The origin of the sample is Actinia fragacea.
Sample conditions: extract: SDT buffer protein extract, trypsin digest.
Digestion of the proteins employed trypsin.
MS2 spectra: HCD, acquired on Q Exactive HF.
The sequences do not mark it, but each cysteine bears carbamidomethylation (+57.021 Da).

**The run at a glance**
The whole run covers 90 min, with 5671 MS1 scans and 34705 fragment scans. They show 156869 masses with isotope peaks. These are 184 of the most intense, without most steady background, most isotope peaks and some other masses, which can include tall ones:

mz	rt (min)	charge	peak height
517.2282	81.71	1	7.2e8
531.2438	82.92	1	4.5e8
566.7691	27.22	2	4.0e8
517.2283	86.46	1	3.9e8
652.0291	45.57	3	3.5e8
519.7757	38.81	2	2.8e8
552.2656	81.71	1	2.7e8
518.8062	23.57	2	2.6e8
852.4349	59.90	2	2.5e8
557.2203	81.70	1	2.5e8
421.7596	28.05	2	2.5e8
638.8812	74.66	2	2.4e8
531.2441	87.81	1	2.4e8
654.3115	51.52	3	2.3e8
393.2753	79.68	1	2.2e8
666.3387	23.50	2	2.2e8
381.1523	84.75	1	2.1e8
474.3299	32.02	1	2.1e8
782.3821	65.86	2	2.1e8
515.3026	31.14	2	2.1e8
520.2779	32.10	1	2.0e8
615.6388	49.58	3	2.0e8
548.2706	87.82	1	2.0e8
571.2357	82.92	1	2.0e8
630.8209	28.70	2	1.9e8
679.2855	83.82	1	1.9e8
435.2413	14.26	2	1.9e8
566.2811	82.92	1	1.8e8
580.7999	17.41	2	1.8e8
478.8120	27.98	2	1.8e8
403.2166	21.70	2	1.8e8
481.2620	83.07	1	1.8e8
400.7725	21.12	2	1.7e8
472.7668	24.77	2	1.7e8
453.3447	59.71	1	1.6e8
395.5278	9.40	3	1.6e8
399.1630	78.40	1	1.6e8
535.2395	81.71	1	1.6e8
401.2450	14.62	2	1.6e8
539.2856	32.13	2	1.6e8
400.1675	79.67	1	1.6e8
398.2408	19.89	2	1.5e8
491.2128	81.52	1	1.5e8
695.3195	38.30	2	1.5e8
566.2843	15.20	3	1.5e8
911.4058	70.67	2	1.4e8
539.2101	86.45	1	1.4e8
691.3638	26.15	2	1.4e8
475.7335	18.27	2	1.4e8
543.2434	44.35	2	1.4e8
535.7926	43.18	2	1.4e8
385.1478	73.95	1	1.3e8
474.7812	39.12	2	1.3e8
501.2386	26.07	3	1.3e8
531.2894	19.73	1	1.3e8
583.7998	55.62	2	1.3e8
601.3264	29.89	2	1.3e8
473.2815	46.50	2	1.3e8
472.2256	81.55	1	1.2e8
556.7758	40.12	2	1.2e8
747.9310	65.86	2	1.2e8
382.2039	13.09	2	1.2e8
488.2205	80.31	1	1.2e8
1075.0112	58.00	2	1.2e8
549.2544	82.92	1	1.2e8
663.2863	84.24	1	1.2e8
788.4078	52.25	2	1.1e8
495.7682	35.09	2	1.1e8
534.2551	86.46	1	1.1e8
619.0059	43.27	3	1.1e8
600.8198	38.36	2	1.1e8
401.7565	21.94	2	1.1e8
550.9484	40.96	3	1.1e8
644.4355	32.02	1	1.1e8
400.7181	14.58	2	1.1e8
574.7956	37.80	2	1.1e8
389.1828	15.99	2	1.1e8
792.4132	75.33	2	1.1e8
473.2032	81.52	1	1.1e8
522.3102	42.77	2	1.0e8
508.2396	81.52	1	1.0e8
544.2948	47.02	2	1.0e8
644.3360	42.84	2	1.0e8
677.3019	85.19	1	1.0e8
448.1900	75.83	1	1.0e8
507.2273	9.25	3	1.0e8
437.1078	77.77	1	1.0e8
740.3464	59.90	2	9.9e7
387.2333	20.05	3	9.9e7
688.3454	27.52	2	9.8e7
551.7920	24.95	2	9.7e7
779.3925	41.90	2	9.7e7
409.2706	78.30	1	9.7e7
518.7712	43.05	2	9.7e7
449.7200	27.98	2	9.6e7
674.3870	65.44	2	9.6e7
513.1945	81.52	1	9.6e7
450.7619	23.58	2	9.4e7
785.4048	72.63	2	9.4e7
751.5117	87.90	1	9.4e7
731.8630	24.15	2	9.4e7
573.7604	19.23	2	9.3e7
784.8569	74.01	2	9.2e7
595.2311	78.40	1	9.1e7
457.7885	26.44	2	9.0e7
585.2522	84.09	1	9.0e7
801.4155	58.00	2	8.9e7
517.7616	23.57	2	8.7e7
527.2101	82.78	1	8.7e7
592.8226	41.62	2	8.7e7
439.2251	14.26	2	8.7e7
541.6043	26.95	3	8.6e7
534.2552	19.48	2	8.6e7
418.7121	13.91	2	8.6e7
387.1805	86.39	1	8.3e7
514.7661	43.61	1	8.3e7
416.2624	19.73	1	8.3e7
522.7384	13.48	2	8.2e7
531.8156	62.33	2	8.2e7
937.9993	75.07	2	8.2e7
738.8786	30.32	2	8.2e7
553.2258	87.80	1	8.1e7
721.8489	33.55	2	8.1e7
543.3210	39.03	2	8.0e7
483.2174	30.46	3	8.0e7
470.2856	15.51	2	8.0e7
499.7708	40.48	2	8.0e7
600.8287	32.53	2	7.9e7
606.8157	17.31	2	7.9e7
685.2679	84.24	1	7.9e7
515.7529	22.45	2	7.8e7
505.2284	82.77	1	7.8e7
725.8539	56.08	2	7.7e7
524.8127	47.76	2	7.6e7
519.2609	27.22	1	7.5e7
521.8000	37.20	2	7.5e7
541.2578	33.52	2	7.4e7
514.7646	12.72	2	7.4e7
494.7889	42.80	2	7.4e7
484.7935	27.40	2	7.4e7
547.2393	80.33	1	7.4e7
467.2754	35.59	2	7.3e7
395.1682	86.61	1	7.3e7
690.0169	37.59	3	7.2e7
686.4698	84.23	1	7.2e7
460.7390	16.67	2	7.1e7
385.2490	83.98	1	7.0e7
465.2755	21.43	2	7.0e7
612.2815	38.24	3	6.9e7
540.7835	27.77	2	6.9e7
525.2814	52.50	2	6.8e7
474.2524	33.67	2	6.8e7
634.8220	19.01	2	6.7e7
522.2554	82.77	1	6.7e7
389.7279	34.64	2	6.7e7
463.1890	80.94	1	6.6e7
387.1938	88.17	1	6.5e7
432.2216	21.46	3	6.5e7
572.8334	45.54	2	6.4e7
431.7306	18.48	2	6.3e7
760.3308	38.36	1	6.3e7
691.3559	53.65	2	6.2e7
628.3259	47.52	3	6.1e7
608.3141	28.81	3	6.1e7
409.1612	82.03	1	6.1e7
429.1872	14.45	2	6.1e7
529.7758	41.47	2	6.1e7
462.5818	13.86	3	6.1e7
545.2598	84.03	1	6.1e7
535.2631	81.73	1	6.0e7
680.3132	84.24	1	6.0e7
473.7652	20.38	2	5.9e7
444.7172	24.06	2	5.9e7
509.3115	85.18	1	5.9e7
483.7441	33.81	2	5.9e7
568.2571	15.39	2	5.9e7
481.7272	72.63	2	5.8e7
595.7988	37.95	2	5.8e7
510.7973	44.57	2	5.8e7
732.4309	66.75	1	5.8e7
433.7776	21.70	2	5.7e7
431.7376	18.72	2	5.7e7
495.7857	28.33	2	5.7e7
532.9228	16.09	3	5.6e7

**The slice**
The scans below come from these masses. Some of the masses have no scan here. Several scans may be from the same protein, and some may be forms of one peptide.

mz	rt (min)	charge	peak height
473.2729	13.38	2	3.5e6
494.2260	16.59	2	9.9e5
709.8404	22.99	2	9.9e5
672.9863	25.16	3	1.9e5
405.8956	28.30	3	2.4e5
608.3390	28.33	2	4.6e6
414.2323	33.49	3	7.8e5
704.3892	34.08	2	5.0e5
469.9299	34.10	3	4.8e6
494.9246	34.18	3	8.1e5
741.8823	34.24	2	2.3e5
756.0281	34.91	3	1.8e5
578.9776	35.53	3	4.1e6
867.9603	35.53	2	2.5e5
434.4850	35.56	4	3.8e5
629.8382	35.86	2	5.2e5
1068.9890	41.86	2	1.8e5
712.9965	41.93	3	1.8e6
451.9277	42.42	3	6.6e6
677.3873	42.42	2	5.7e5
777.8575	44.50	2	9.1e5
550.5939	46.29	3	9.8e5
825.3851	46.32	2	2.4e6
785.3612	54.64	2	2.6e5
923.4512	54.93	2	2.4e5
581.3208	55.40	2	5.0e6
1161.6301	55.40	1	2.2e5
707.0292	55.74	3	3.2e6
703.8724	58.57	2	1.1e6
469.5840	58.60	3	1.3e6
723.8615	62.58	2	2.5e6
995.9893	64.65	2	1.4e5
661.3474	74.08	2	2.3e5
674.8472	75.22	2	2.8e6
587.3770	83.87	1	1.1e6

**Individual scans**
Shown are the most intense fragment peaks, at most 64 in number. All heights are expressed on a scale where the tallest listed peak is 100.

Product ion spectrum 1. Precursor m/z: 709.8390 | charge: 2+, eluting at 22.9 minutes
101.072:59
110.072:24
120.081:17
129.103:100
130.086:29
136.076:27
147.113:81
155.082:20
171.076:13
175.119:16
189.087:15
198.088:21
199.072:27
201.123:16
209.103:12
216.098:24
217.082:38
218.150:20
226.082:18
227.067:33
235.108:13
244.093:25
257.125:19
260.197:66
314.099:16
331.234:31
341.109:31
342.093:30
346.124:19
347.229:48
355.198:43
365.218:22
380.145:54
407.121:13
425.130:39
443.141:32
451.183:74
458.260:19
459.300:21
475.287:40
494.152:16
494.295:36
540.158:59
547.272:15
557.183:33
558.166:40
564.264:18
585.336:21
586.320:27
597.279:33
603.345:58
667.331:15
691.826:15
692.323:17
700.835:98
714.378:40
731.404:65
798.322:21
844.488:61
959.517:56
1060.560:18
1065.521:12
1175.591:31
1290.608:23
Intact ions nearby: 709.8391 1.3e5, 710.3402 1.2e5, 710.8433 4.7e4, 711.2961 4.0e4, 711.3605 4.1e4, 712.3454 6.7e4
Top candidate: QDDTDLQQQSLK (confidence 99%)
Fragment assignments: y1-H2O = 129.103, prec-H2O++ = 700.835, y1 = 147.113, y2 = 260.197, y6 = 731.404, y7 = 844.488, a1 = 101.072, y5 = 603.345, y8 = 959.517, y3 = 347.229, y6-NH3 = 714.378, b5-NH3 = 558.166, y4 = 475.287, internal-DT = 217.082, b5-H2O = 557.183, b2-NH3 = 227.067, b4-NH3 = 443.141, b3-H2O = 341.109, y10 = 1175.591, b3-NH3 = 342.093, y1-NH3 = 130.086, y5-NH3 = 586.320, internal-DT-H2O = 199.072, b2 = 244.093, a2 = 216.098, y11 = 1290.608, y5-H2O = 585.336, b7-H2O = 798.322, internal-QQ = 257.125, y4-NH3 = 458.260, b2-H2O = 226.082, y9 = 1060.560, internal-SL = 201.123, internal-DT-CO = 189.087

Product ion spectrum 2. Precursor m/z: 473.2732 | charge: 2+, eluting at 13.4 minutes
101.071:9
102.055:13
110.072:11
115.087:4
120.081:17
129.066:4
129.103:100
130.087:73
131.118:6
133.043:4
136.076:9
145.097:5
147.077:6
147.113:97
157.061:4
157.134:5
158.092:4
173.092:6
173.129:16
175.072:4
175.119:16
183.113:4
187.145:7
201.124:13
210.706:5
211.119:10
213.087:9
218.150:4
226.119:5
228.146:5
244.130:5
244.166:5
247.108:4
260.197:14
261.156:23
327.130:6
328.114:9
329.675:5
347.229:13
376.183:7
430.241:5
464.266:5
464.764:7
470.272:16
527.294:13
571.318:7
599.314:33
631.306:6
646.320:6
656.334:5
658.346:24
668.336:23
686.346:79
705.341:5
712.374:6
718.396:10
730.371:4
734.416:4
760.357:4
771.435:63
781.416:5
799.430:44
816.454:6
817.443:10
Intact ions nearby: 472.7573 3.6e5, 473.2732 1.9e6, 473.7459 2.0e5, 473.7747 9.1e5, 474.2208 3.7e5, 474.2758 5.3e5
Top candidate: ARLEESLK (confidence 98%)
Fragment assignments: y1-H2O = 129.103, y1 = 147.113, b6 = 686.346, y1-NH3 = 130.087, a7 = 771.435, b7 = 799.430, b5 = 599.314, b6-H2O = 668.336, internal-SL-CO = 173.129, b4 = 470.272, y2 = 260.197, internal-SL = 201.124, immonium E = 102.055, y3 = 347.229, y6 = 718.396, b2-NH3 = 211.119, a5 = 571.318, b7-H2O = 781.416, b2 = 228.146, prec-H2O++ = 464.266, internal-SL-H2O = 183.113

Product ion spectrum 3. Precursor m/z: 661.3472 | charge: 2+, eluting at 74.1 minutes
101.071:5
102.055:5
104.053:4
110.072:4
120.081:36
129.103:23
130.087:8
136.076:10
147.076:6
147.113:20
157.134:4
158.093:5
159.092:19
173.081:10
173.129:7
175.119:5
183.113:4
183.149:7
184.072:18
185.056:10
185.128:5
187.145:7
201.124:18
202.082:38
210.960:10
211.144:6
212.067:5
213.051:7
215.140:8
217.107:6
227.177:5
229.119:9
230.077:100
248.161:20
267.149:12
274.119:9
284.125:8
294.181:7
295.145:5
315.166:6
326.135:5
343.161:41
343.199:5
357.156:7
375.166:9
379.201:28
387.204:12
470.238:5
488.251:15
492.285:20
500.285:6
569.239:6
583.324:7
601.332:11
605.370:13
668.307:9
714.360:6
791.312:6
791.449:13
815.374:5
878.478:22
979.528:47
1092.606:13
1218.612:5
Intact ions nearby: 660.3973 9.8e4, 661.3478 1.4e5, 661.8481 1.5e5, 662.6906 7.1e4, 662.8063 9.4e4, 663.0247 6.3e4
Top candidate: NDITSWLLMTK (confidence 99%)
Fragment assignments: b2 = 230.077, y8 = 979.528, b3 = 343.161, a2 = 202.082, y3 = 379.201, y1-H2O = 129.103, y7 = 878.478, y4 = 492.285, y1 = 147.113, y2 = 248.161, immonium W = 159.092, internal-DI-CO = 201.124, internal-ITSW = 488.251, y5 = 605.370, y9 = 1092.606, y6 = 791.449, internal-SWL = 387.204, internal-TSW = 375.166, internal-SW = 274.119, internal-DI = 229.119, y1-NH3 = 130.087, internal-IT = 215.140, internal-TSW-H2O = 357.156, b2-NH3 = 213.051, internal-IT-CO = 187.145, y5-H2O++ = 294.181, a3 = 315.166, internal-SWLL = 500.285, b2-H2O = 212.067, b3-NH3 = 326.135, internal-LL = 227.177, immonium M = 104.053

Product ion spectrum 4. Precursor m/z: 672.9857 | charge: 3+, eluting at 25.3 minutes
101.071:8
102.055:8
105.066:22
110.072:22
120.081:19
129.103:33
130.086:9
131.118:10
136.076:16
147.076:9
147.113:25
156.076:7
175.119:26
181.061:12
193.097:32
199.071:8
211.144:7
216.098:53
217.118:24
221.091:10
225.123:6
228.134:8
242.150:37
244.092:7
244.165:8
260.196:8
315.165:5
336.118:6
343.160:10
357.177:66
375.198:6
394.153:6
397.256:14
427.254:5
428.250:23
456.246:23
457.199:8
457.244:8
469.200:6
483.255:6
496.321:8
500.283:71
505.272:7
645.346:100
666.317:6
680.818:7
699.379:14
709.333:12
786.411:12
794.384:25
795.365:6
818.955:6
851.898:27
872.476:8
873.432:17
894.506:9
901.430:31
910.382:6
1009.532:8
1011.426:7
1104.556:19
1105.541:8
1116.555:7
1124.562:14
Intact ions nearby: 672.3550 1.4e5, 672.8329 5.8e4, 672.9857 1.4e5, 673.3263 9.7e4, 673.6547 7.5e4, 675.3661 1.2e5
Top candidate: SQVDGLGDEDKSSPQVAER (confidence 99%)
Fragment assignments: b2 = 216.098, y17++ = 901.430, y16++ = 851.898, y1 = 175.119, y15++ = 794.384, y8 = 873.432, y6 = 699.379, y13++ = 709.333, y7 = 786.411, internal-QVD = 343.160, b2-NH3 = 199.071, y4-NH3 = 457.244, immonium Q = 101.071, immonium E = 102.055, internal-GLG = 228.134, y10 = 1116.555, y12++ = 680.818, y3 = 375.198, b5-H2O = 469.200, b3 = 315.165

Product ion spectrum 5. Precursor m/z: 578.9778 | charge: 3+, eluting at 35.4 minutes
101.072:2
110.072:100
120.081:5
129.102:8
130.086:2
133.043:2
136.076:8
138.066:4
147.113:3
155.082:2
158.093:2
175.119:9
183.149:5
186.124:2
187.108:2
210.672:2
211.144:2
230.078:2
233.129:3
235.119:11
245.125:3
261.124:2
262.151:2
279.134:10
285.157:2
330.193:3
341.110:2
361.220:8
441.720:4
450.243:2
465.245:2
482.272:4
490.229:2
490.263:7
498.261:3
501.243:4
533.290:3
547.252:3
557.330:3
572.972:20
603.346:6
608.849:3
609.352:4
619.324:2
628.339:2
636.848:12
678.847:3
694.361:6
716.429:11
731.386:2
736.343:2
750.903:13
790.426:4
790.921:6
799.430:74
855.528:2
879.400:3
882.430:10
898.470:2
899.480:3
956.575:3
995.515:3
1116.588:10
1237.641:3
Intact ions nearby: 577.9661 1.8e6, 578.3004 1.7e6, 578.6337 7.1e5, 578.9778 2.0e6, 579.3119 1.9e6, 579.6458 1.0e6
Top candidate: HPLDRPSTDLLEVSR (confidence 99%)
Fragment assignments: immonium H = 110.072, y14++ = 799.430, prec-H2O+++ = 572.972, y13++ = 750.903, y11++ = 636.848, y6 = 716.429, b2 = 235.119, y10 = 1116.588, y1 = 175.119, y3 = 361.220, y4 = 490.263, y14-NH3++ = 790.921, y5 = 603.346, y12++ = 694.361, internal-PL-CO = 183.149, y14-H2O++ = 790.426, b9-H2O++ = 501.243, internal-PLDR = 482.272, y2-NH3 = 245.125, b12-H2O++ = 678.847, y14+++ = 533.290, b3-H2O = 330.193, y1-NH3 = 158.093, internal-VS = 187.108, y11-NH3++ = 628.339, b5 = 619.324, internal-PL = 211.144, y2 = 262.151

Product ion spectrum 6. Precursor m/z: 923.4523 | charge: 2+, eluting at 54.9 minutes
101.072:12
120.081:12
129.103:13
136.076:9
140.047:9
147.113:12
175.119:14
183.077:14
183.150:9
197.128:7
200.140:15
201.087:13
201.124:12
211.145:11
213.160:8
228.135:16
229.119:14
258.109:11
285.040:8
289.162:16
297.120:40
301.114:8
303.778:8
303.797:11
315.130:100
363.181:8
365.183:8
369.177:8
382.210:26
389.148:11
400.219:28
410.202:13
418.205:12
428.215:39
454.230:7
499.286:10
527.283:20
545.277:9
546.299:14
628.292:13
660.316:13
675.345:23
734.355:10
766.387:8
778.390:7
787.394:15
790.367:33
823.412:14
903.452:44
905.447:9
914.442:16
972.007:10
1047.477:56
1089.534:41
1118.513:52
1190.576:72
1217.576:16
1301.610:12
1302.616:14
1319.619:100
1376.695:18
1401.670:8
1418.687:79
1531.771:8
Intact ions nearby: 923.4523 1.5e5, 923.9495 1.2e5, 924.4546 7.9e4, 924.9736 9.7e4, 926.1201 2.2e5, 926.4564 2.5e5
Top candidate: EANIVETWIDEKENR (confidence 99%)
Fragment assignments: b3 = 315.130, y10 = 1319.619, y11 = 1418.687, y9 = 1190.576, y7 = 903.452, y8 = 1089.534, b3-H2O = 297.120, b4 = 428.215, y6 = 790.367, a4 = 400.219, y5 = 675.345, b5 = 527.283, y2 = 289.162, prec-H2O++ = 914.442, internal-NI = 228.135, internal-NI-CO = 200.140, y4 = 546.299, y10-H2O iso1 = 1302.616, y1 = 175.119, internal-VE = 229.119, y13++ = 823.412, b2-H2O = 183.077, b2 = 201.087, b4-H2O = 410.202, y10++ = 660.316, y10-H2O = 1301.610, y3 = 418.205, internal-VE-CO = 201.124, a5 = 499.286, y12++ = 766.387, y12 = 1531.771, y11-NH3 = 1401.670, internal-IV = 213.160

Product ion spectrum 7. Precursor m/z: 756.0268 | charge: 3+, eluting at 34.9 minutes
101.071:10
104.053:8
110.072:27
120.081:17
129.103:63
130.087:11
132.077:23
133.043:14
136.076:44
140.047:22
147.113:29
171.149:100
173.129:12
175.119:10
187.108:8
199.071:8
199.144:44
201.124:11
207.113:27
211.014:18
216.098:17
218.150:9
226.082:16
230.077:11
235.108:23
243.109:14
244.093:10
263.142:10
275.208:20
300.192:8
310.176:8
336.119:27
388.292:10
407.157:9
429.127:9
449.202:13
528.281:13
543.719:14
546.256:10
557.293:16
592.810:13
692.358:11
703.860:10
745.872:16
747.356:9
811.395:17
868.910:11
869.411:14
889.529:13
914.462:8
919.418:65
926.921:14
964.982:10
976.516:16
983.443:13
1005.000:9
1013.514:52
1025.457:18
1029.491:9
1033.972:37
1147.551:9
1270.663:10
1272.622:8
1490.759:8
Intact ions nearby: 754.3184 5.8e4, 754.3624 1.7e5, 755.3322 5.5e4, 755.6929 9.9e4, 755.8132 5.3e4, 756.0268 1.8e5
Top candidate: VVTNDDMGYDEHSTEALIKK with an M+1 precursor (confidence 99%)
Fragment assignments: a2 = 171.149, y1-H2O = 129.103, immonium Y = 136.076, b2 = 199.144, y18++ = 1033.972, y1 = 147.113, immonium H = 110.072, internal-GYD = 336.119, y2 = 275.208, y18-NH3++ = 1025.457, y14++ = 811.395, y13++ = 745.872, y15++ iso1 = 869.411, y17++ = 983.443, y8 = 889.529, y15++ = 868.910, y1-NH3 = 130.087, y11 = 1270.663, y3 = 388.292, immonium M = 104.053, b3 = 300.192, y13 = 1490.759

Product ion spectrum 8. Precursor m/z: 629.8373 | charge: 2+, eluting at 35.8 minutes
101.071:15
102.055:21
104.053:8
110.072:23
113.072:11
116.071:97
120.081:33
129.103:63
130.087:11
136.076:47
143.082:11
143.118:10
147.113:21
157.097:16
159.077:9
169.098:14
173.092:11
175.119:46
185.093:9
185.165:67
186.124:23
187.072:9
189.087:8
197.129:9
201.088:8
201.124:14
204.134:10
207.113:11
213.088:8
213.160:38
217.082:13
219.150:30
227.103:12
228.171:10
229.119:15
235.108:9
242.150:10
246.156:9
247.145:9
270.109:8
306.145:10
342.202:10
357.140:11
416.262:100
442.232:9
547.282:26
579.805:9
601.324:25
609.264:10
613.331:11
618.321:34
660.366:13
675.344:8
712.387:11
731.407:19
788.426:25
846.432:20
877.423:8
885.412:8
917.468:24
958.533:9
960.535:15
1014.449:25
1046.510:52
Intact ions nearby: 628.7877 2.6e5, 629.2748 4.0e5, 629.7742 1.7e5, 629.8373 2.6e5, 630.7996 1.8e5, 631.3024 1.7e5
Top candidate: LVEADIAATAER (confidence 99%)
Fragment assignments: a2 = 185.165, y10 = 1046.510, y1 = 175.119, b2 = 213.160, y6 = 618.321, y5 = 547.282, y9 = 917.468, immonium E = 102.055, y8 = 846.432, y7 = 731.407, b7 = 712.387, b3 = 342.202

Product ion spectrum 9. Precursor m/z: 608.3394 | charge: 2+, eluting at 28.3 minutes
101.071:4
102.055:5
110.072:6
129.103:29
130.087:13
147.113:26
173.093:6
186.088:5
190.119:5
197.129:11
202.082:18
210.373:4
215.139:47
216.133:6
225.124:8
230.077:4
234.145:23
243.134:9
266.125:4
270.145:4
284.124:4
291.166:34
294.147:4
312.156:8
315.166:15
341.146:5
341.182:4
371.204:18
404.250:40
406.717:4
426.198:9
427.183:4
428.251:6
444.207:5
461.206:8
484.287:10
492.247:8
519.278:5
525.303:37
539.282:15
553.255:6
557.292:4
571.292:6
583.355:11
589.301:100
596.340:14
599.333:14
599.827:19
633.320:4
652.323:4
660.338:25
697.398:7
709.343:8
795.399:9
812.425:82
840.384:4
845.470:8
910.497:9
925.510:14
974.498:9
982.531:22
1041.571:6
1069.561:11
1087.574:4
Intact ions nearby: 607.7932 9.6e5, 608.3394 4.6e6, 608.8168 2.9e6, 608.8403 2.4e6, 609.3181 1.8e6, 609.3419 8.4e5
Top candidate: RVDLVNDLGSK (confidence 99%)
Fragment assignments: b7 = 812.425, y4 = 404.250, y3 = 291.166, y1-H2O = 129.103, y1 = 147.113, y2 = 234.145, b9 = 982.531, prec-NH3++ = 599.827, b3 = 371.204, internal-ND-CO = 202.082, b8 = 925.510, prec-H2O++ = 599.333, y1-NH3 = 130.087, b10 = 1069.561, b5 = 583.355, b4 = 484.287, b7-NH3 = 795.399, y8 = 845.470, b6 = 697.398, y2-H2O = 216.133, a10 = 1041.571, y5 = 519.278, b7++ = 406.717, y6 = 633.320, internal-ND = 230.077

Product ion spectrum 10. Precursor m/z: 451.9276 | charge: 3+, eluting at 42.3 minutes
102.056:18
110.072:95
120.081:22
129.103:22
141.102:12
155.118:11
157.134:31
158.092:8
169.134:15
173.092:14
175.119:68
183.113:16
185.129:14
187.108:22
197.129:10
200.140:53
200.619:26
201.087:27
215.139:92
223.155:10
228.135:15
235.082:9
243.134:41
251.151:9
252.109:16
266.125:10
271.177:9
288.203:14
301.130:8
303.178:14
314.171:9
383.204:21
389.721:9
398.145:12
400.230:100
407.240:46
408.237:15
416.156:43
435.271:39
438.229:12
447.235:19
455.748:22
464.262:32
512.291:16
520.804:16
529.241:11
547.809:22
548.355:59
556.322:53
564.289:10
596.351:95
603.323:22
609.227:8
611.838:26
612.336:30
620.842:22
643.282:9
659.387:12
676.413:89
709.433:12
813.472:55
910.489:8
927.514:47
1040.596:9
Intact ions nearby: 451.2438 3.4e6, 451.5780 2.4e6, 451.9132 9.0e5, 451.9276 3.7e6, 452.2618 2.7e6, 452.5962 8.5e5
Top candidate: IEALNHQLFIR (confidence 99%)
Fragment assignments: immonium H = 110.072, a2 = 215.139, y5 = 676.413, y1 = 175.119, y4 = 548.355, y6 = 813.472, internal-LN-CO = 200.140, y9++ = 556.322, y7 = 927.514, y6++ = 407.240, b2 = 243.134, y3 = 435.271, y7++ = 464.262, internal-AL-CO = 157.134, y10-NH3++ = 612.336, internal-EA = 201.087, y10-H2O++ = 611.838, y9-NH3++ = 547.809, immonium F = 120.081, y10++ = 620.842, y7-NH3++ = 455.748, immonium E = 102.056, y8++ = 520.804, internal-NH = 252.109, y8-NH3++ = 512.291, internal-LN = 228.135, internal-AL = 185.129, y2 = 288.203, internal-EA-CO = 173.092, y5-NH3 = 659.387, internal-HQ = 266.125, y8 = 1040.596, y2-NH3 = 271.177, b3 = 314.171, y1-NH3 = 158.092, y7-NH3 = 910.489

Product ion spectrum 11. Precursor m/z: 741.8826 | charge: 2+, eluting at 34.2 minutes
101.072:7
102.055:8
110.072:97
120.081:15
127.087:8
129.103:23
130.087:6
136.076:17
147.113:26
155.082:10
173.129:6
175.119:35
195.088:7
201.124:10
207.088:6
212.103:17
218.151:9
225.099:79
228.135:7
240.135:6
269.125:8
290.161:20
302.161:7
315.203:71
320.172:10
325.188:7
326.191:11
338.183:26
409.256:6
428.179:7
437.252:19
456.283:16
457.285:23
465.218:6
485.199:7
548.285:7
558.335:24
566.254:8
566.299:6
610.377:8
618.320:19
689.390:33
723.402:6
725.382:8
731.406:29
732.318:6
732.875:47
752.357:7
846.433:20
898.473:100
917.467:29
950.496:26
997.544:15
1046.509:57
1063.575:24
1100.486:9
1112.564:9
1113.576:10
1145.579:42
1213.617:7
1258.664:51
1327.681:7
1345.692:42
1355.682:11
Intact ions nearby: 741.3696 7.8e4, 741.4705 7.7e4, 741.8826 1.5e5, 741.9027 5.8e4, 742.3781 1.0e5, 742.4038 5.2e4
Compared with scan 8, the neutral mass is about 224.09 Da heavier. The peaks in common include that scan's y1, y6, y7, y8, y9 and y10. Shifted by that mass: that scan's b2 to 437.252 (b4 here), b3 to 566.299 (b5 here).
Top candidate: HSLVEADIAATAER (confidence 99%)
Fragment assignments: immonium H = 110.072, b2 = 225.099, y10 = 1046.509, y12 = 1258.664, prec-H2O++ = 732.875, y13 = 1345.692, y11 = 1145.579, y1 = 175.119, y9 = 917.467, y7 = 731.406, b3 = 338.183, y8 = 846.433, b4 = 437.252, y6 = 618.320, internal-SL = 201.124, b3-H2O = 320.172, immonium E = 102.055, b7 = 752.357, y13-H2O = 1327.681, b5-H2O = 548.285, a4 = 409.256, b5 = 566.299, b2-H2O = 207.088, internal-SL-CO = 173.129

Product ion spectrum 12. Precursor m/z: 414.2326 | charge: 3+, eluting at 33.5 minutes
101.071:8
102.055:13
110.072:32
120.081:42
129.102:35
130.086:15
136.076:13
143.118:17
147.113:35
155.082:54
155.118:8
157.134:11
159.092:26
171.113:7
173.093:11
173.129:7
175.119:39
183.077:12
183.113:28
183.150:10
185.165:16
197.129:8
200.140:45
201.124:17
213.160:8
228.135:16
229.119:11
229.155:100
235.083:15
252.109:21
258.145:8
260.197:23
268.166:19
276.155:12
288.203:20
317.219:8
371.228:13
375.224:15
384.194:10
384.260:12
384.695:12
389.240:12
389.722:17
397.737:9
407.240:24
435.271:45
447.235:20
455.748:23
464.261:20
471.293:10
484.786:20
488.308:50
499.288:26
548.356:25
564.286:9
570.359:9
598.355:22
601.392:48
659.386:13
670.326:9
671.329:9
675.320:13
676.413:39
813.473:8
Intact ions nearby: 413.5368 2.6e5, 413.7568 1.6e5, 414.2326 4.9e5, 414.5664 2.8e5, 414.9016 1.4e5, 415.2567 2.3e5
Relative to scan 10, the neutral mass is about 113.08 Da lighter. Shared peaks include that scan's y1, y2, y3, y4, y5, y6, y6++ and y7++.
Top candidate: EALNHQLFIR (confidence 99%)
Fragment assignments: y3 = 435.271, immonium F = 120.081, y1 = 175.119, y5 = 676.413, immonium H = 110.072, y4 = 548.356, y6++ = 407.240, y7-NH3++ = 455.748, y7++ = 464.261, y2 = 288.203, y5-NH3 = 659.386, b6-H2O = 675.320, a1 = 102.055, b2-H2O = 183.077, a2 = 173.093, y6 = 813.473, immonium Q = 101.071

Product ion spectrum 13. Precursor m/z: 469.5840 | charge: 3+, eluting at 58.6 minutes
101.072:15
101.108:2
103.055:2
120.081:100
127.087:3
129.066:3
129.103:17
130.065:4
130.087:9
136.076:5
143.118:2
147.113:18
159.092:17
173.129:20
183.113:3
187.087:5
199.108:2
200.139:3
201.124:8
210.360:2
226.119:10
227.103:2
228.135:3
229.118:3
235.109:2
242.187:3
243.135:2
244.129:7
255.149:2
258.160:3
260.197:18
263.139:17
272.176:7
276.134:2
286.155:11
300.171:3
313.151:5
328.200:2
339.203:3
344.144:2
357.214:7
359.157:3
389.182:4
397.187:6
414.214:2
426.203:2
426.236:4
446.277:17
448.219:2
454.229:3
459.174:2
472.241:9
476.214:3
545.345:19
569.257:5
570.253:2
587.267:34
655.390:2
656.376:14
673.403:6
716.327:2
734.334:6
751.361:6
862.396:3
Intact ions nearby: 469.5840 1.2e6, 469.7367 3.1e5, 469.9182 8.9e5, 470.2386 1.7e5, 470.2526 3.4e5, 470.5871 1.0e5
Top candidate: KDLDDFQVWLK (confidence 99%)
Fragment assignments: immonium F = 120.081, b5 = 587.267, y4 = 545.345, y2 = 260.197, y1 = 147.113, immonium W = 159.092, y1-H2O = 129.103, y3 = 446.277, immonium Q = 101.072, y5-NH3 = 656.376, internal-VW = 286.155, b2-H2O = 226.119, y1-NH3 = 130.087, b4 = 472.241, internal-DL-CO = 201.124, b3 = 357.214, internal-WL-CO = 272.176, b2 = 244.129, b6 = 734.334, y5 = 673.403, b5-H2O = 569.257, internal-QV = 228.135, b7 = 862.396, internal-DL = 229.118, internal-WL = 300.171, internal-VW-CO = 258.160, b6-NH3++ = 359.157, y2-H2O = 242.187, b4-H2O = 454.229, b3-H2O = 339.203, internal-QV-CO = 200.139, a1 = 101.108, internal-QVW = 414.214, internal-DLD = 344.144, internal-FQ = 276.134, b6-H2O = 716.327, internal-DLDD = 459.174, b2-NH3 = 227.103

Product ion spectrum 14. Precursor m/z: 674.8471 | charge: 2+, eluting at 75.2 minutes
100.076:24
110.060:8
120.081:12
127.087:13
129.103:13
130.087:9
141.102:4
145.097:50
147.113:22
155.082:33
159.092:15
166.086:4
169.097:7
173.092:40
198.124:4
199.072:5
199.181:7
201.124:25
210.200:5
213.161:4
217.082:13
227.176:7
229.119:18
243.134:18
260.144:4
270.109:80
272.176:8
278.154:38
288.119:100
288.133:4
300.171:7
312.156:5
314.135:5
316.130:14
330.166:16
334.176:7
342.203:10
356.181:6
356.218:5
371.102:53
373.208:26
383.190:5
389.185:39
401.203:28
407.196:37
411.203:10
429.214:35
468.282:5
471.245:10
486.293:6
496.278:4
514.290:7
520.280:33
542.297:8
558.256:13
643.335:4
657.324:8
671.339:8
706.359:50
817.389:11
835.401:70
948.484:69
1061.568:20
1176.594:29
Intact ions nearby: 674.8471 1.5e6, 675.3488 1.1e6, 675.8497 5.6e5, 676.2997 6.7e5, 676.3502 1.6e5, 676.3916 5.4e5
Top candidate: ATDLLEWIEMK (confidence 99%)
Fragment assignments: b3 = 288.119, b3-H2O = 270.109, y6 = 835.401, y7 = 948.484, a2 = 145.097, y5 = 706.359, b2 = 173.092, y3-H2O = 389.185, y2 = 278.154, y3 = 407.196, internal-LEW = 429.214, b2-H2O = 155.082, y4 = 520.280, y9 = 1176.594, b4 = 401.203, a4 = 373.208, internal-DL-CO = 201.124, y1 = 147.113, y8 = 1061.568, internal-LE = 243.134, internal-DL = 229.119, internal-TDL = 330.166, immonium W = 159.092, internal-EW = 316.130, internal-TD = 217.082, y1-H2O = 129.103, internal-EWIE = 558.256, y6-H2O = 817.389, internal-DLL = 342.203, internal-LEW-H2O = 411.203, internal-DLLE = 471.245, y1-NH3 = 130.087, internal-WI-CO = 272.176, internal-LLEW = 542.297, b5 = 514.290, internal-LL-CO = 199.181, internal-LL = 227.176, internal-WI = 300.171, a5 = 486.293, internal-LLE = 356.218, internal-TD-H2O = 199.072, b4-H2O = 383.190, internal-TDL-H2O = 312.156, b6 = 643.335, y2-H2O = 260.144, b5-H2O = 496.278, internal-EW-CO = 288.133

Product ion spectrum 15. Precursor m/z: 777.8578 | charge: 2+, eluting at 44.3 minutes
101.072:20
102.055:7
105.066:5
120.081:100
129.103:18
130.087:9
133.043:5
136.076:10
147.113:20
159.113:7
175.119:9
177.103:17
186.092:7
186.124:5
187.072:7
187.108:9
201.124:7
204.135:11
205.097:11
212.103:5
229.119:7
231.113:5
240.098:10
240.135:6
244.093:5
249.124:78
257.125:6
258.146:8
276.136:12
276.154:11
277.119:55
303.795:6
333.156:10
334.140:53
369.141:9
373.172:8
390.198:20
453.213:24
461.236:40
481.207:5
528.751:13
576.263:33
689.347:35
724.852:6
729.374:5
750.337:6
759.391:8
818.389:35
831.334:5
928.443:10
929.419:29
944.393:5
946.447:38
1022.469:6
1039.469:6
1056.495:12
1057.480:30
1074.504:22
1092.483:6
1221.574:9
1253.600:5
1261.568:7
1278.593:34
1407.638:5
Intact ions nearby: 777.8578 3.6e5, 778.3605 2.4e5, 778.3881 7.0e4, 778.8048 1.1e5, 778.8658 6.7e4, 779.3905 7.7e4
Top candidate: FEGFQQELDANEK (confidence 99%)
Fragment assignments: immonium F = 120.081, a2 = 249.124, b2 = 277.119, b3 = 334.140, y4 = 461.236, y8 = 946.447, y7 = 818.389, y6 = 689.347, y11 = 1278.593, y5 = 576.263, y9-NH3 = 1057.480, y8-NH3 = 929.419, a4 = 453.213, y9 = 1074.504, immonium Q = 101.072, y1 = 147.113, y3 = 390.198, y1-H2O = 129.103, internal-GF-CO = 177.103, y9-H2O++ = 528.751, y9-H2O = 1056.495, internal-FQ = 276.136, internal-GF = 205.097, y2 = 276.154, y8-H2O = 928.443, internal-GFQ = 333.156, y1-NH3 = 130.087, y10 = 1221.574, y2-H2O = 258.146, y3-NH3 = 373.172, immonium E = 102.055, internal-LD-CO = 201.124, internal-EG = 187.072, internal-LD = 229.119, internal-QQ = 257.125, y12 = 1407.638, internal-NE = 244.093, b4 = 481.207

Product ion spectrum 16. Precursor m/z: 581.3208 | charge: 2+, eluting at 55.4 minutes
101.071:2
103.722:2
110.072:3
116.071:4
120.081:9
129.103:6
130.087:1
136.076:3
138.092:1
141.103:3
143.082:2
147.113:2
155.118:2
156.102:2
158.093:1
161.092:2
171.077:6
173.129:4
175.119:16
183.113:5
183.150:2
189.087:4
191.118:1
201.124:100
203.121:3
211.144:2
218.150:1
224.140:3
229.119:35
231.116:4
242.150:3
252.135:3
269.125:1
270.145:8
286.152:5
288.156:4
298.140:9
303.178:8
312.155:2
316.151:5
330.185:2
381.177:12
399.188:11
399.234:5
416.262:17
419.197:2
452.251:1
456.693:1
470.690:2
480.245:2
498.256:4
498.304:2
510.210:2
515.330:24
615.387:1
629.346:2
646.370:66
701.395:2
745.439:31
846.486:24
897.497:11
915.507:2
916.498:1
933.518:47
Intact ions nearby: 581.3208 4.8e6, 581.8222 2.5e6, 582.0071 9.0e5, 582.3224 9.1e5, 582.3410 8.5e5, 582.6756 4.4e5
Top candidate: DLSTVMVLQR (confidence 99%)
Fragment assignments: a2 = 201.124, y5 = 646.370, y8 = 933.518, b2 = 229.119, y6 = 745.439, y7 = 846.486, y4 = 515.330, y3 = 416.262, y1 = 175.119, b4-H2O = 399.188, b3-H2O = 298.140, y2 = 303.178, internal-ST-H2O = 171.077, b3 = 316.151, y2-NH3 = 286.152, y3-NH3 = 399.234, internal-VM = 231.116, a3 = 288.156, b5-H2O = 498.256, internal-ST = 189.087, internal-VM-CO = 203.121, internal-LQ = 242.150, internal-ST-CO = 161.092, internal-STVM = 419.197, y8-H2O = 915.507, y4-NH3 = 498.304, immonium Q = 101.071, y5-NH3 = 629.346, internal-VMV = 330.185, y8-NH3 = 916.498, y1-NH3 = 158.093

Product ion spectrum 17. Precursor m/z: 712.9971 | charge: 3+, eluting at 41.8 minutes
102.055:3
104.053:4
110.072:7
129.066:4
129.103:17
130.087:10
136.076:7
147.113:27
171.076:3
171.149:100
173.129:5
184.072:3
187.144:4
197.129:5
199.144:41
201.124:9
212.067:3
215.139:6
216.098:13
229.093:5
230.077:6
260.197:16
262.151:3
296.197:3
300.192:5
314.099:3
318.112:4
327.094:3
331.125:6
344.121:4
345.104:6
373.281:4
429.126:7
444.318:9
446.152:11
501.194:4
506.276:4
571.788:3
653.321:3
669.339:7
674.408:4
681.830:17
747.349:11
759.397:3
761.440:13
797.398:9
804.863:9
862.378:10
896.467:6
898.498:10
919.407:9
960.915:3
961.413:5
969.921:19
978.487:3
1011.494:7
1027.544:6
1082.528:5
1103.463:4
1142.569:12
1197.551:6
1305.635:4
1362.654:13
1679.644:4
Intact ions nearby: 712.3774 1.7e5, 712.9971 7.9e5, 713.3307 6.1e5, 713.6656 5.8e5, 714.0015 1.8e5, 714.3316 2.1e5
Top candidate: VVTNDDMGYDEHSTEALIK (confidence 99%)
Fragment assignments: a2 = 171.149, b2 = 199.144, y1 = 147.113, y17++ = 969.921, y12++ = 681.830, y1-H2O = 129.103, y2 = 260.197, y12 = 1362.654, internal-TN = 216.098, y7 = 761.440, y10 = 1142.569, internal-TNDD = 446.152, y13++ = 747.349, y8 = 898.498, y1-NH3 = 130.087, y15++ = 862.378, internal-VT = 201.124, y16++ = 919.407, y14++ = 804.863, y4 = 444.318, immonium Y = 136.076, immonium H = 110.072, internal-TND = 331.125, y9 = 1027.544, internal-ND = 230.077, internal-NDD = 345.104, y17-NH3++ = 961.413, internal-VT-CO = 173.129, b3 = 300.192, y11 = 1305.635, y3 = 373.281, immonium M = 104.053, y6 = 674.408, y3++ = 187.144, y11++ = 653.321, y17-H2O++ = 960.915, y10++ = 571.788, immonium E = 102.055

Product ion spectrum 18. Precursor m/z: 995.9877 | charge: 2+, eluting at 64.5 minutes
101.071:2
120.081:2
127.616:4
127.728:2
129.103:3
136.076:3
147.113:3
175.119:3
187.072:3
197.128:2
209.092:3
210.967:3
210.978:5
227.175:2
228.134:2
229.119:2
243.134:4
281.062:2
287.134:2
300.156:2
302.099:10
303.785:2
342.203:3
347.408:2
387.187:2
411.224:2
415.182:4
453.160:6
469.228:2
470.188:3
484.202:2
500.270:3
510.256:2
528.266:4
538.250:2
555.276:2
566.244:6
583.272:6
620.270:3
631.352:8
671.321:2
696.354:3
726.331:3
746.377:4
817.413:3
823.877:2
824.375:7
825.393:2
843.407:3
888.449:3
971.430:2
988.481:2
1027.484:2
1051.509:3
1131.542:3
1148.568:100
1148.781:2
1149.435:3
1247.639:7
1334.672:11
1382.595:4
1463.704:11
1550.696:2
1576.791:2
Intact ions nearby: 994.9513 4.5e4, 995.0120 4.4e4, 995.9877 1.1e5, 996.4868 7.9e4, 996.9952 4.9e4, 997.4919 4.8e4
Top candidate: GEDLLESVPYAADTIQNR (confidence 99%)
Fragment assignments: y10 = 1148.568, y12 = 1334.672, y13 = 1463.704, b3 = 302.099, y5 = 631.352, y11 = 1247.639, b4 = 415.182, b5 = 528.266, internal-LE = 243.134, y6 = 746.377, a5 = 500.270, y9 = 1051.509, b8 = 843.407, y10-NH3 = 1131.542, b2 = 187.072, immonium Y = 136.076, y7 = 817.413, internal-DLL = 342.203, y8 = 888.449, y1 = 175.119, b7-H2O = 726.331, internal-DL = 229.119, y14 = 1576.791, a4 = 387.187, b5-H2O = 510.256, b8-H2O = 825.393, immonium Q = 101.071, internal-LL = 227.175, internal-VP = 197.128

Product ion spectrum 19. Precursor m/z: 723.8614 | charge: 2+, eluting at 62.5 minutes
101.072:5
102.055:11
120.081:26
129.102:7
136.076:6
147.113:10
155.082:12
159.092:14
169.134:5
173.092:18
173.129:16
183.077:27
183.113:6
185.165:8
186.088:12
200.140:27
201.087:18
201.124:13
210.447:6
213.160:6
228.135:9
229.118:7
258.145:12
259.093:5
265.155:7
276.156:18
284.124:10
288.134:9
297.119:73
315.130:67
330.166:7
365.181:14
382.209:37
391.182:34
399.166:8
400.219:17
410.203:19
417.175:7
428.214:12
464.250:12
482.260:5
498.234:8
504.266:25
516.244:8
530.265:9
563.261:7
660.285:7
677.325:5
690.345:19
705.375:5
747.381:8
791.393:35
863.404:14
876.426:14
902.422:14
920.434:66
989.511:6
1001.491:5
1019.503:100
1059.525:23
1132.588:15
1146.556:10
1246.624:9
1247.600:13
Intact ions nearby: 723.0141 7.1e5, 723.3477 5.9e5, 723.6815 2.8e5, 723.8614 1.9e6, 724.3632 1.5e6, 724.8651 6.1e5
Relative to scan 6, the neutral mass is about 399.18 Da lighter. Recurring here: scan 6's b2, b3 and b4. Shifted by that mass: that scan's y4 to 147.113 (y1 here), y5 to 276.156 (y2 here), y6 to 391.182 (y3 here), y7 to 504.266 (y4 here), y8 to 690.345 (y5 here).
Top candidate: EANIVETWIDEK (confidence 99%)
Fragment assignments: y8 = 1019.503, b3-H2O = 297.119, b3 = 315.130, y7 = 920.434, y6 = 791.393, y3 = 391.182, internal-NI-CO = 200.140, b2-H2O = 183.077, y4 = 504.266, y5 = 690.345, b4-H2O = 410.203, a2 = 173.092, b2 = 201.087, y2 = 276.156, a4 = 400.219, y9 = 1132.588, y7-H2O = 902.422, immonium W = 159.092, internal-AN = 186.088, b4 = 428.214, y2-H2O = 258.145, a1 = 102.055, y1 = 147.113, y10 = 1246.624, internal-NI = 228.135, internal-TW = 288.134, internal-ETWI = 530.265, internal-VETW = 516.244, internal-ETW-H2O = 399.166, internal-IV-CO = 185.165, internal-VE = 229.118, y1-H2O = 129.102, internal-ETW = 417.175, internal-IV = 213.160, y8-H2O = 1001.491
Likely also present: TVEEIEALMAEGR [z=2] - b2 = 201.124, b3 = 330.166, y5 = 563.261, y7 = 747.381, y8 = 876.426, y9 = 989.511, y11 = 1247.600

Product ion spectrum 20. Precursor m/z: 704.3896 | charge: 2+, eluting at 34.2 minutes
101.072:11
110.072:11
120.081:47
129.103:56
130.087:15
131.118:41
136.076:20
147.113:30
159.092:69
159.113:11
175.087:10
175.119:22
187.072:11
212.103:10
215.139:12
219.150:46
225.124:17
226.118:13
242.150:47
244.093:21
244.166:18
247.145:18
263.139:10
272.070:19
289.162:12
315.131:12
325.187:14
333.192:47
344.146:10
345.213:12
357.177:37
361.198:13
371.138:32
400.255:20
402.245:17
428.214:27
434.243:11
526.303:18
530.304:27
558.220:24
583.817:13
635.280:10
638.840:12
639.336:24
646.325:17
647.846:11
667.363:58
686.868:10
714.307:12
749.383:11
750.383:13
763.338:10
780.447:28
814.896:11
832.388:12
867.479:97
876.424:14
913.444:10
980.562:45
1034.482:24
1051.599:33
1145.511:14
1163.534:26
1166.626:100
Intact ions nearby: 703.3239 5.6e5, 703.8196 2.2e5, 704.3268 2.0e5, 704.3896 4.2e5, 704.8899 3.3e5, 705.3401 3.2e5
Top candidate: LQDALSLHQLNR (confidence 99%)
Fragment assignments: y10 = 1166.626, y7 = 867.479, y5 = 667.363, b2 = 242.150, y8 = 980.562, b3 = 357.177, y9 = 1051.599, y6 = 780.447, b4 = 428.214, y4 = 530.304, y11-NH3++ = 639.336, y1 = 175.119, internal-QD = 244.093, y9++ = 526.303, b2-NH3 = 225.124, y3 = 402.245, y10++ = 583.817, y11-H2O++ = 638.840, internal-QDA = 315.131, y2 = 289.162, immonium Q = 101.072, internal-DA = 187.072, y11++ = 647.846, y7++ = 434.243, immonium H = 110.072

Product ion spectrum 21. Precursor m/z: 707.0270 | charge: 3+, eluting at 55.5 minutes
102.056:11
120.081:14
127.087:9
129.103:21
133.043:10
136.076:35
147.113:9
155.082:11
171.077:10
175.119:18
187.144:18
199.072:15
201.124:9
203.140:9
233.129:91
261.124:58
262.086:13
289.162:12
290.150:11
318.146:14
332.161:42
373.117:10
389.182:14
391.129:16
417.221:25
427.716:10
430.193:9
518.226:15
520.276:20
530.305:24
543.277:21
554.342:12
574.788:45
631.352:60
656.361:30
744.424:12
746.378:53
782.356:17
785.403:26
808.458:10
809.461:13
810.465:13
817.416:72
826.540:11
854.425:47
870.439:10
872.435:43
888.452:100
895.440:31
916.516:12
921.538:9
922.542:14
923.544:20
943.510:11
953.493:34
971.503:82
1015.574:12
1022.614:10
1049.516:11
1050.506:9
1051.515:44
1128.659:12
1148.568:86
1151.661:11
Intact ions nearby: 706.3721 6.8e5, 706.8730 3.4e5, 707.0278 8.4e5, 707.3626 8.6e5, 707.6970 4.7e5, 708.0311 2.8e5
Relative to scan 18, this peptide measures about 128.10 Da heavier. The peaks in common include that scan's y1, y5, y6, y7, y8, y9 and y10. Shifted by that mass: scan 18's b3 to 430.193 (b4 here), b4 to 543.277 (b5 here), b5 to 656.361 (b6 here), b8 to 971.503 (b9 here).
Top candidate: KGEDLLESVPYAADTIQNR (confidence 99%)
Fragment assignments: y8 = 888.452, internal-PY-CO = 233.129, y10 = 1148.568, b9 = 971.503, y7 = 817.416, y5 = 631.352, internal-PY = 261.124, y6 = 746.378, b8-H2O = 854.425, y10++ = 574.788, y9 = 1051.515, b8 = 872.435, internal-PYA = 332.161, immonium Y = 136.076, b9-H2O = 953.493, b6 = 656.361, b7 = 785.403, y3 = 417.221, y4 = 530.305, b5 = 543.277, y1 = 175.119, internal-PYAAD = 518.226, y2 = 289.162, immonium E = 102.056, a9 = 943.510, b8-H2O++ = 427.716, y8-H2O = 870.439, b4 = 430.193

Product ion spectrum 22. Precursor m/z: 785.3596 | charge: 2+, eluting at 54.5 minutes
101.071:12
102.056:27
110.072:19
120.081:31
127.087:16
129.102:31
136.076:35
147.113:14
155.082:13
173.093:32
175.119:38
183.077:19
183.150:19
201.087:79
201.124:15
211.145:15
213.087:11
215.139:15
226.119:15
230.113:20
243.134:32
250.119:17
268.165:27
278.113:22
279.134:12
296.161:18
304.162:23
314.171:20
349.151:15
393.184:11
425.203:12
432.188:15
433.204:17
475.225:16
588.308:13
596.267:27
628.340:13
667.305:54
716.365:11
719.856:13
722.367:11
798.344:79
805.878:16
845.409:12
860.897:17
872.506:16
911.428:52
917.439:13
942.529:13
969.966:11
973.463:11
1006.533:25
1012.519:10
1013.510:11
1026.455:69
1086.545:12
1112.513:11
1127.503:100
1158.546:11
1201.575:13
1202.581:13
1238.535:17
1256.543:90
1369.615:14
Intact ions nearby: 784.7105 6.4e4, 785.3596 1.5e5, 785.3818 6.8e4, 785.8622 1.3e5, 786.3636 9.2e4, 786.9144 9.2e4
Top candidate: EAIETDIMAYEER (confidence 99%)
Fragment assignments: y9 = 1127.503, y10 = 1256.543, b2 = 201.087, y6 = 798.344, y8 = 1026.455, y5 = 667.305, y7 = 911.428, y1 = 175.119, immonium Y = 136.076, a2 = 173.093, internal-IE = 243.134, y4 = 596.267, a1 = 102.056, y2 = 304.162, b3 = 314.171, b2-H2O = 183.077, b3-H2O = 296.161, y10-H2O = 1238.535, y3 = 433.204, internal-IE-CO = 215.139, b4-H2O = 425.203

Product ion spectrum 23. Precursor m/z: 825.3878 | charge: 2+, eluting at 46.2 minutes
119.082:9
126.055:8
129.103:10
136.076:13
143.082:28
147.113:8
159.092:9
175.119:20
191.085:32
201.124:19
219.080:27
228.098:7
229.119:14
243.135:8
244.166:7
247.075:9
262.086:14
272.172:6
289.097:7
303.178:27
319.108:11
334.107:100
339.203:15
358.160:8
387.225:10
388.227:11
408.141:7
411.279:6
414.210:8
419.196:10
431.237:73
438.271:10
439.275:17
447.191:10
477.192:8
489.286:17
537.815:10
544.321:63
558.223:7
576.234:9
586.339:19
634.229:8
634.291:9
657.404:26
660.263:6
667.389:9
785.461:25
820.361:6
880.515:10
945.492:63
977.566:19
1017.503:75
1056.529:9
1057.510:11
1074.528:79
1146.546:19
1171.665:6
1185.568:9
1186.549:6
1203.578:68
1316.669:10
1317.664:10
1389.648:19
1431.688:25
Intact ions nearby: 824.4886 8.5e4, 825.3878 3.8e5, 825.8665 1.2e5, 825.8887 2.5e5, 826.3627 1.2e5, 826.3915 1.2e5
Top candidate: SMDLEECQIIQQR (confidence 99%)
Fragment assignments: b3 = 334.107, y8 = 1074.528, y3 = 431.237, y9 = 1203.578, y7 = 945.492, y4 = 544.321, a2 = 191.085, b2 = 219.080, y2 = 303.178, y5 = 657.404, y11 = 1431.688, y6 = 785.461, y1 = 175.119, internal-DL-CO = 201.124, internal-DL = 229.119, y8-NH3 = 1057.510, b4 = 447.191, y10 iso1 = 1317.664, y10 = 1316.669, a4 = 419.196, b5 = 576.234, y8-H2O = 1056.529, y9-H2O = 1185.568, internal-MD = 247.075, internal-LE = 243.135, y3-NH3 = 414.210, internal-DLE = 358.160, b5-H2O = 558.223, internal-CQ = 289.097, y9-NH3 = 1186.549

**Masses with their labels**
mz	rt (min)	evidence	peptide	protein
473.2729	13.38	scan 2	ARLEESLK	Spectrin beta chain (A0A6P8HCV3)
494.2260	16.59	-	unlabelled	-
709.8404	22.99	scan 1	QDDTDLQQQSLK	Spectrin beta chain (A0A6P8HCV3)
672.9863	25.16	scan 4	SQVDGLGDEDKSSPQVAER	Spectrin beta chain (A0A6P8HCV3)
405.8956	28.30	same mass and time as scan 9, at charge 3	RVDLVNDLGSK	Spectrin beta chain (A0A6P8HCV3)
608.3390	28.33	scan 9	RVDLVNDLGSK	Spectrin beta chain (A0A6P8HCV3)
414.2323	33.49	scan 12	EALNHQLFIR	Spectrin beta chain (A0A6P8HCV3)
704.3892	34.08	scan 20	LQDALSLHQLNR	Spectrin beta chain (A0A6P8HCV3)
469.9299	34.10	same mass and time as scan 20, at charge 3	LQDALSLHQLNR	Spectrin beta chain (A0A6P8HCV3)
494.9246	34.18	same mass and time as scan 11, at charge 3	HSLVEADIAATAER	Spectrin beta chain (A0A6P8HCV3)
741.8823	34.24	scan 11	HSLVEADIAATAER	Spectrin beta chain (A0A6P8HCV3)
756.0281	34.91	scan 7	VVTNDDMGYDEHSTEALIKK with an M+1 precursor	Spectrin beta chain (A0A6P8HCV3)
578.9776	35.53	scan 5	HPLDRPSTDLLEVSR	Spectrin beta chain (A0A6P8HCV3)
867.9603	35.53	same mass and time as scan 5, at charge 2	HPLDRPSTDLLEVSR	Spectrin beta chain (A0A6P8HCV3)
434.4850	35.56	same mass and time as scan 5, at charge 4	HPLDRPSTDLLEVSR	Spectrin beta chain (A0A6P8HCV3)
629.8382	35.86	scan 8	LVEADIAATAER	Spectrin beta chain (A0A6P8HCV3)
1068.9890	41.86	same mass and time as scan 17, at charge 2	VVTNDDMGYDEHSTEALIK	Spectrin beta chain (A0A6P8HCV3)
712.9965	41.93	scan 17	VVTNDDMGYDEHSTEALIK	Spectrin beta chain (A0A6P8HCV3)
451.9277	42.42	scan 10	IEALNHQLFIR	Spectrin beta chain (A0A6P8HCV3)
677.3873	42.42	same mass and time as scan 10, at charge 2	IEALNHQLFIR	Spectrin beta chain (A0A6P8HCV3)
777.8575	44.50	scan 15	FEGFQQELDANEK	Spectrin beta chain (A0A6P8HCV3)
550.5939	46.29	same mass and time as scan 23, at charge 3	SMDLEECQIIQQR	Spectrin beta chain (A0A6P8HCV3)
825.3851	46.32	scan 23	SMDLEECQIIQQR	Spectrin beta chain (A0A6P8HCV3)
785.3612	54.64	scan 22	EAIETDIMAYEER	Spectrin beta chain (A0A6P8HCV3)
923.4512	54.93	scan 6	EANIVETWIDEKENR	Spectrin beta chain (A0A6P8HCV3)
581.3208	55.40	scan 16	DLSTVMVLQR	Spectrin beta chain (A0A6P8HCV3)
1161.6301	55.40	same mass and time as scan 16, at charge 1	DLSTVMVLQR	Spectrin beta chain (A0A6P8HCV3)
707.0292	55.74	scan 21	KGEDLLESVPYAADTIQNR	Spectrin beta chain (A0A6P8HCV3)
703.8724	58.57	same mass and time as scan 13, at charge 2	KDLDDFQVWLK	Spectrin beta chain (A0A6P8HCV3)
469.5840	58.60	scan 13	KDLDDFQVWLK	Spectrin beta chain (A0A6P8HCV3)
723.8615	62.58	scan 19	EANIVETWIDEK	Spectrin beta chain (A0A6P8HCV3)
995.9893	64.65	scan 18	GEDLLESVPYAADTIQNR	Spectrin beta chain (A0A6P8HCV3)
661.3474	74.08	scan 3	NDITSWLLMTK	Spectrin beta chain (A0A6P8HCV3)
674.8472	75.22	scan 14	ATDLLEWIEMK	Spectrin beta chain (A0A6P8HCV3)
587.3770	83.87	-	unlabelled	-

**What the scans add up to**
- Scans 1, 2, 3, 4, 5, 6, 7, 8, 9, 10, 11, 12, 13, 14, 15, 16, 17, 18, 19, 20, 21, 22 and 23: 23 peptides of Spectrin beta chain (LOC116290061, A0A6P8HCV3, Actinia tenebrosa). These scans cover residues 9-23, 348-358, 502-514, 607-620, 670-677, 738-756, 792-802, 804-823, 843-861, 883-909, 919-955, 1030-1039, 1114-1124, 1175-1186 and 1211-1221 of its 2363 residues.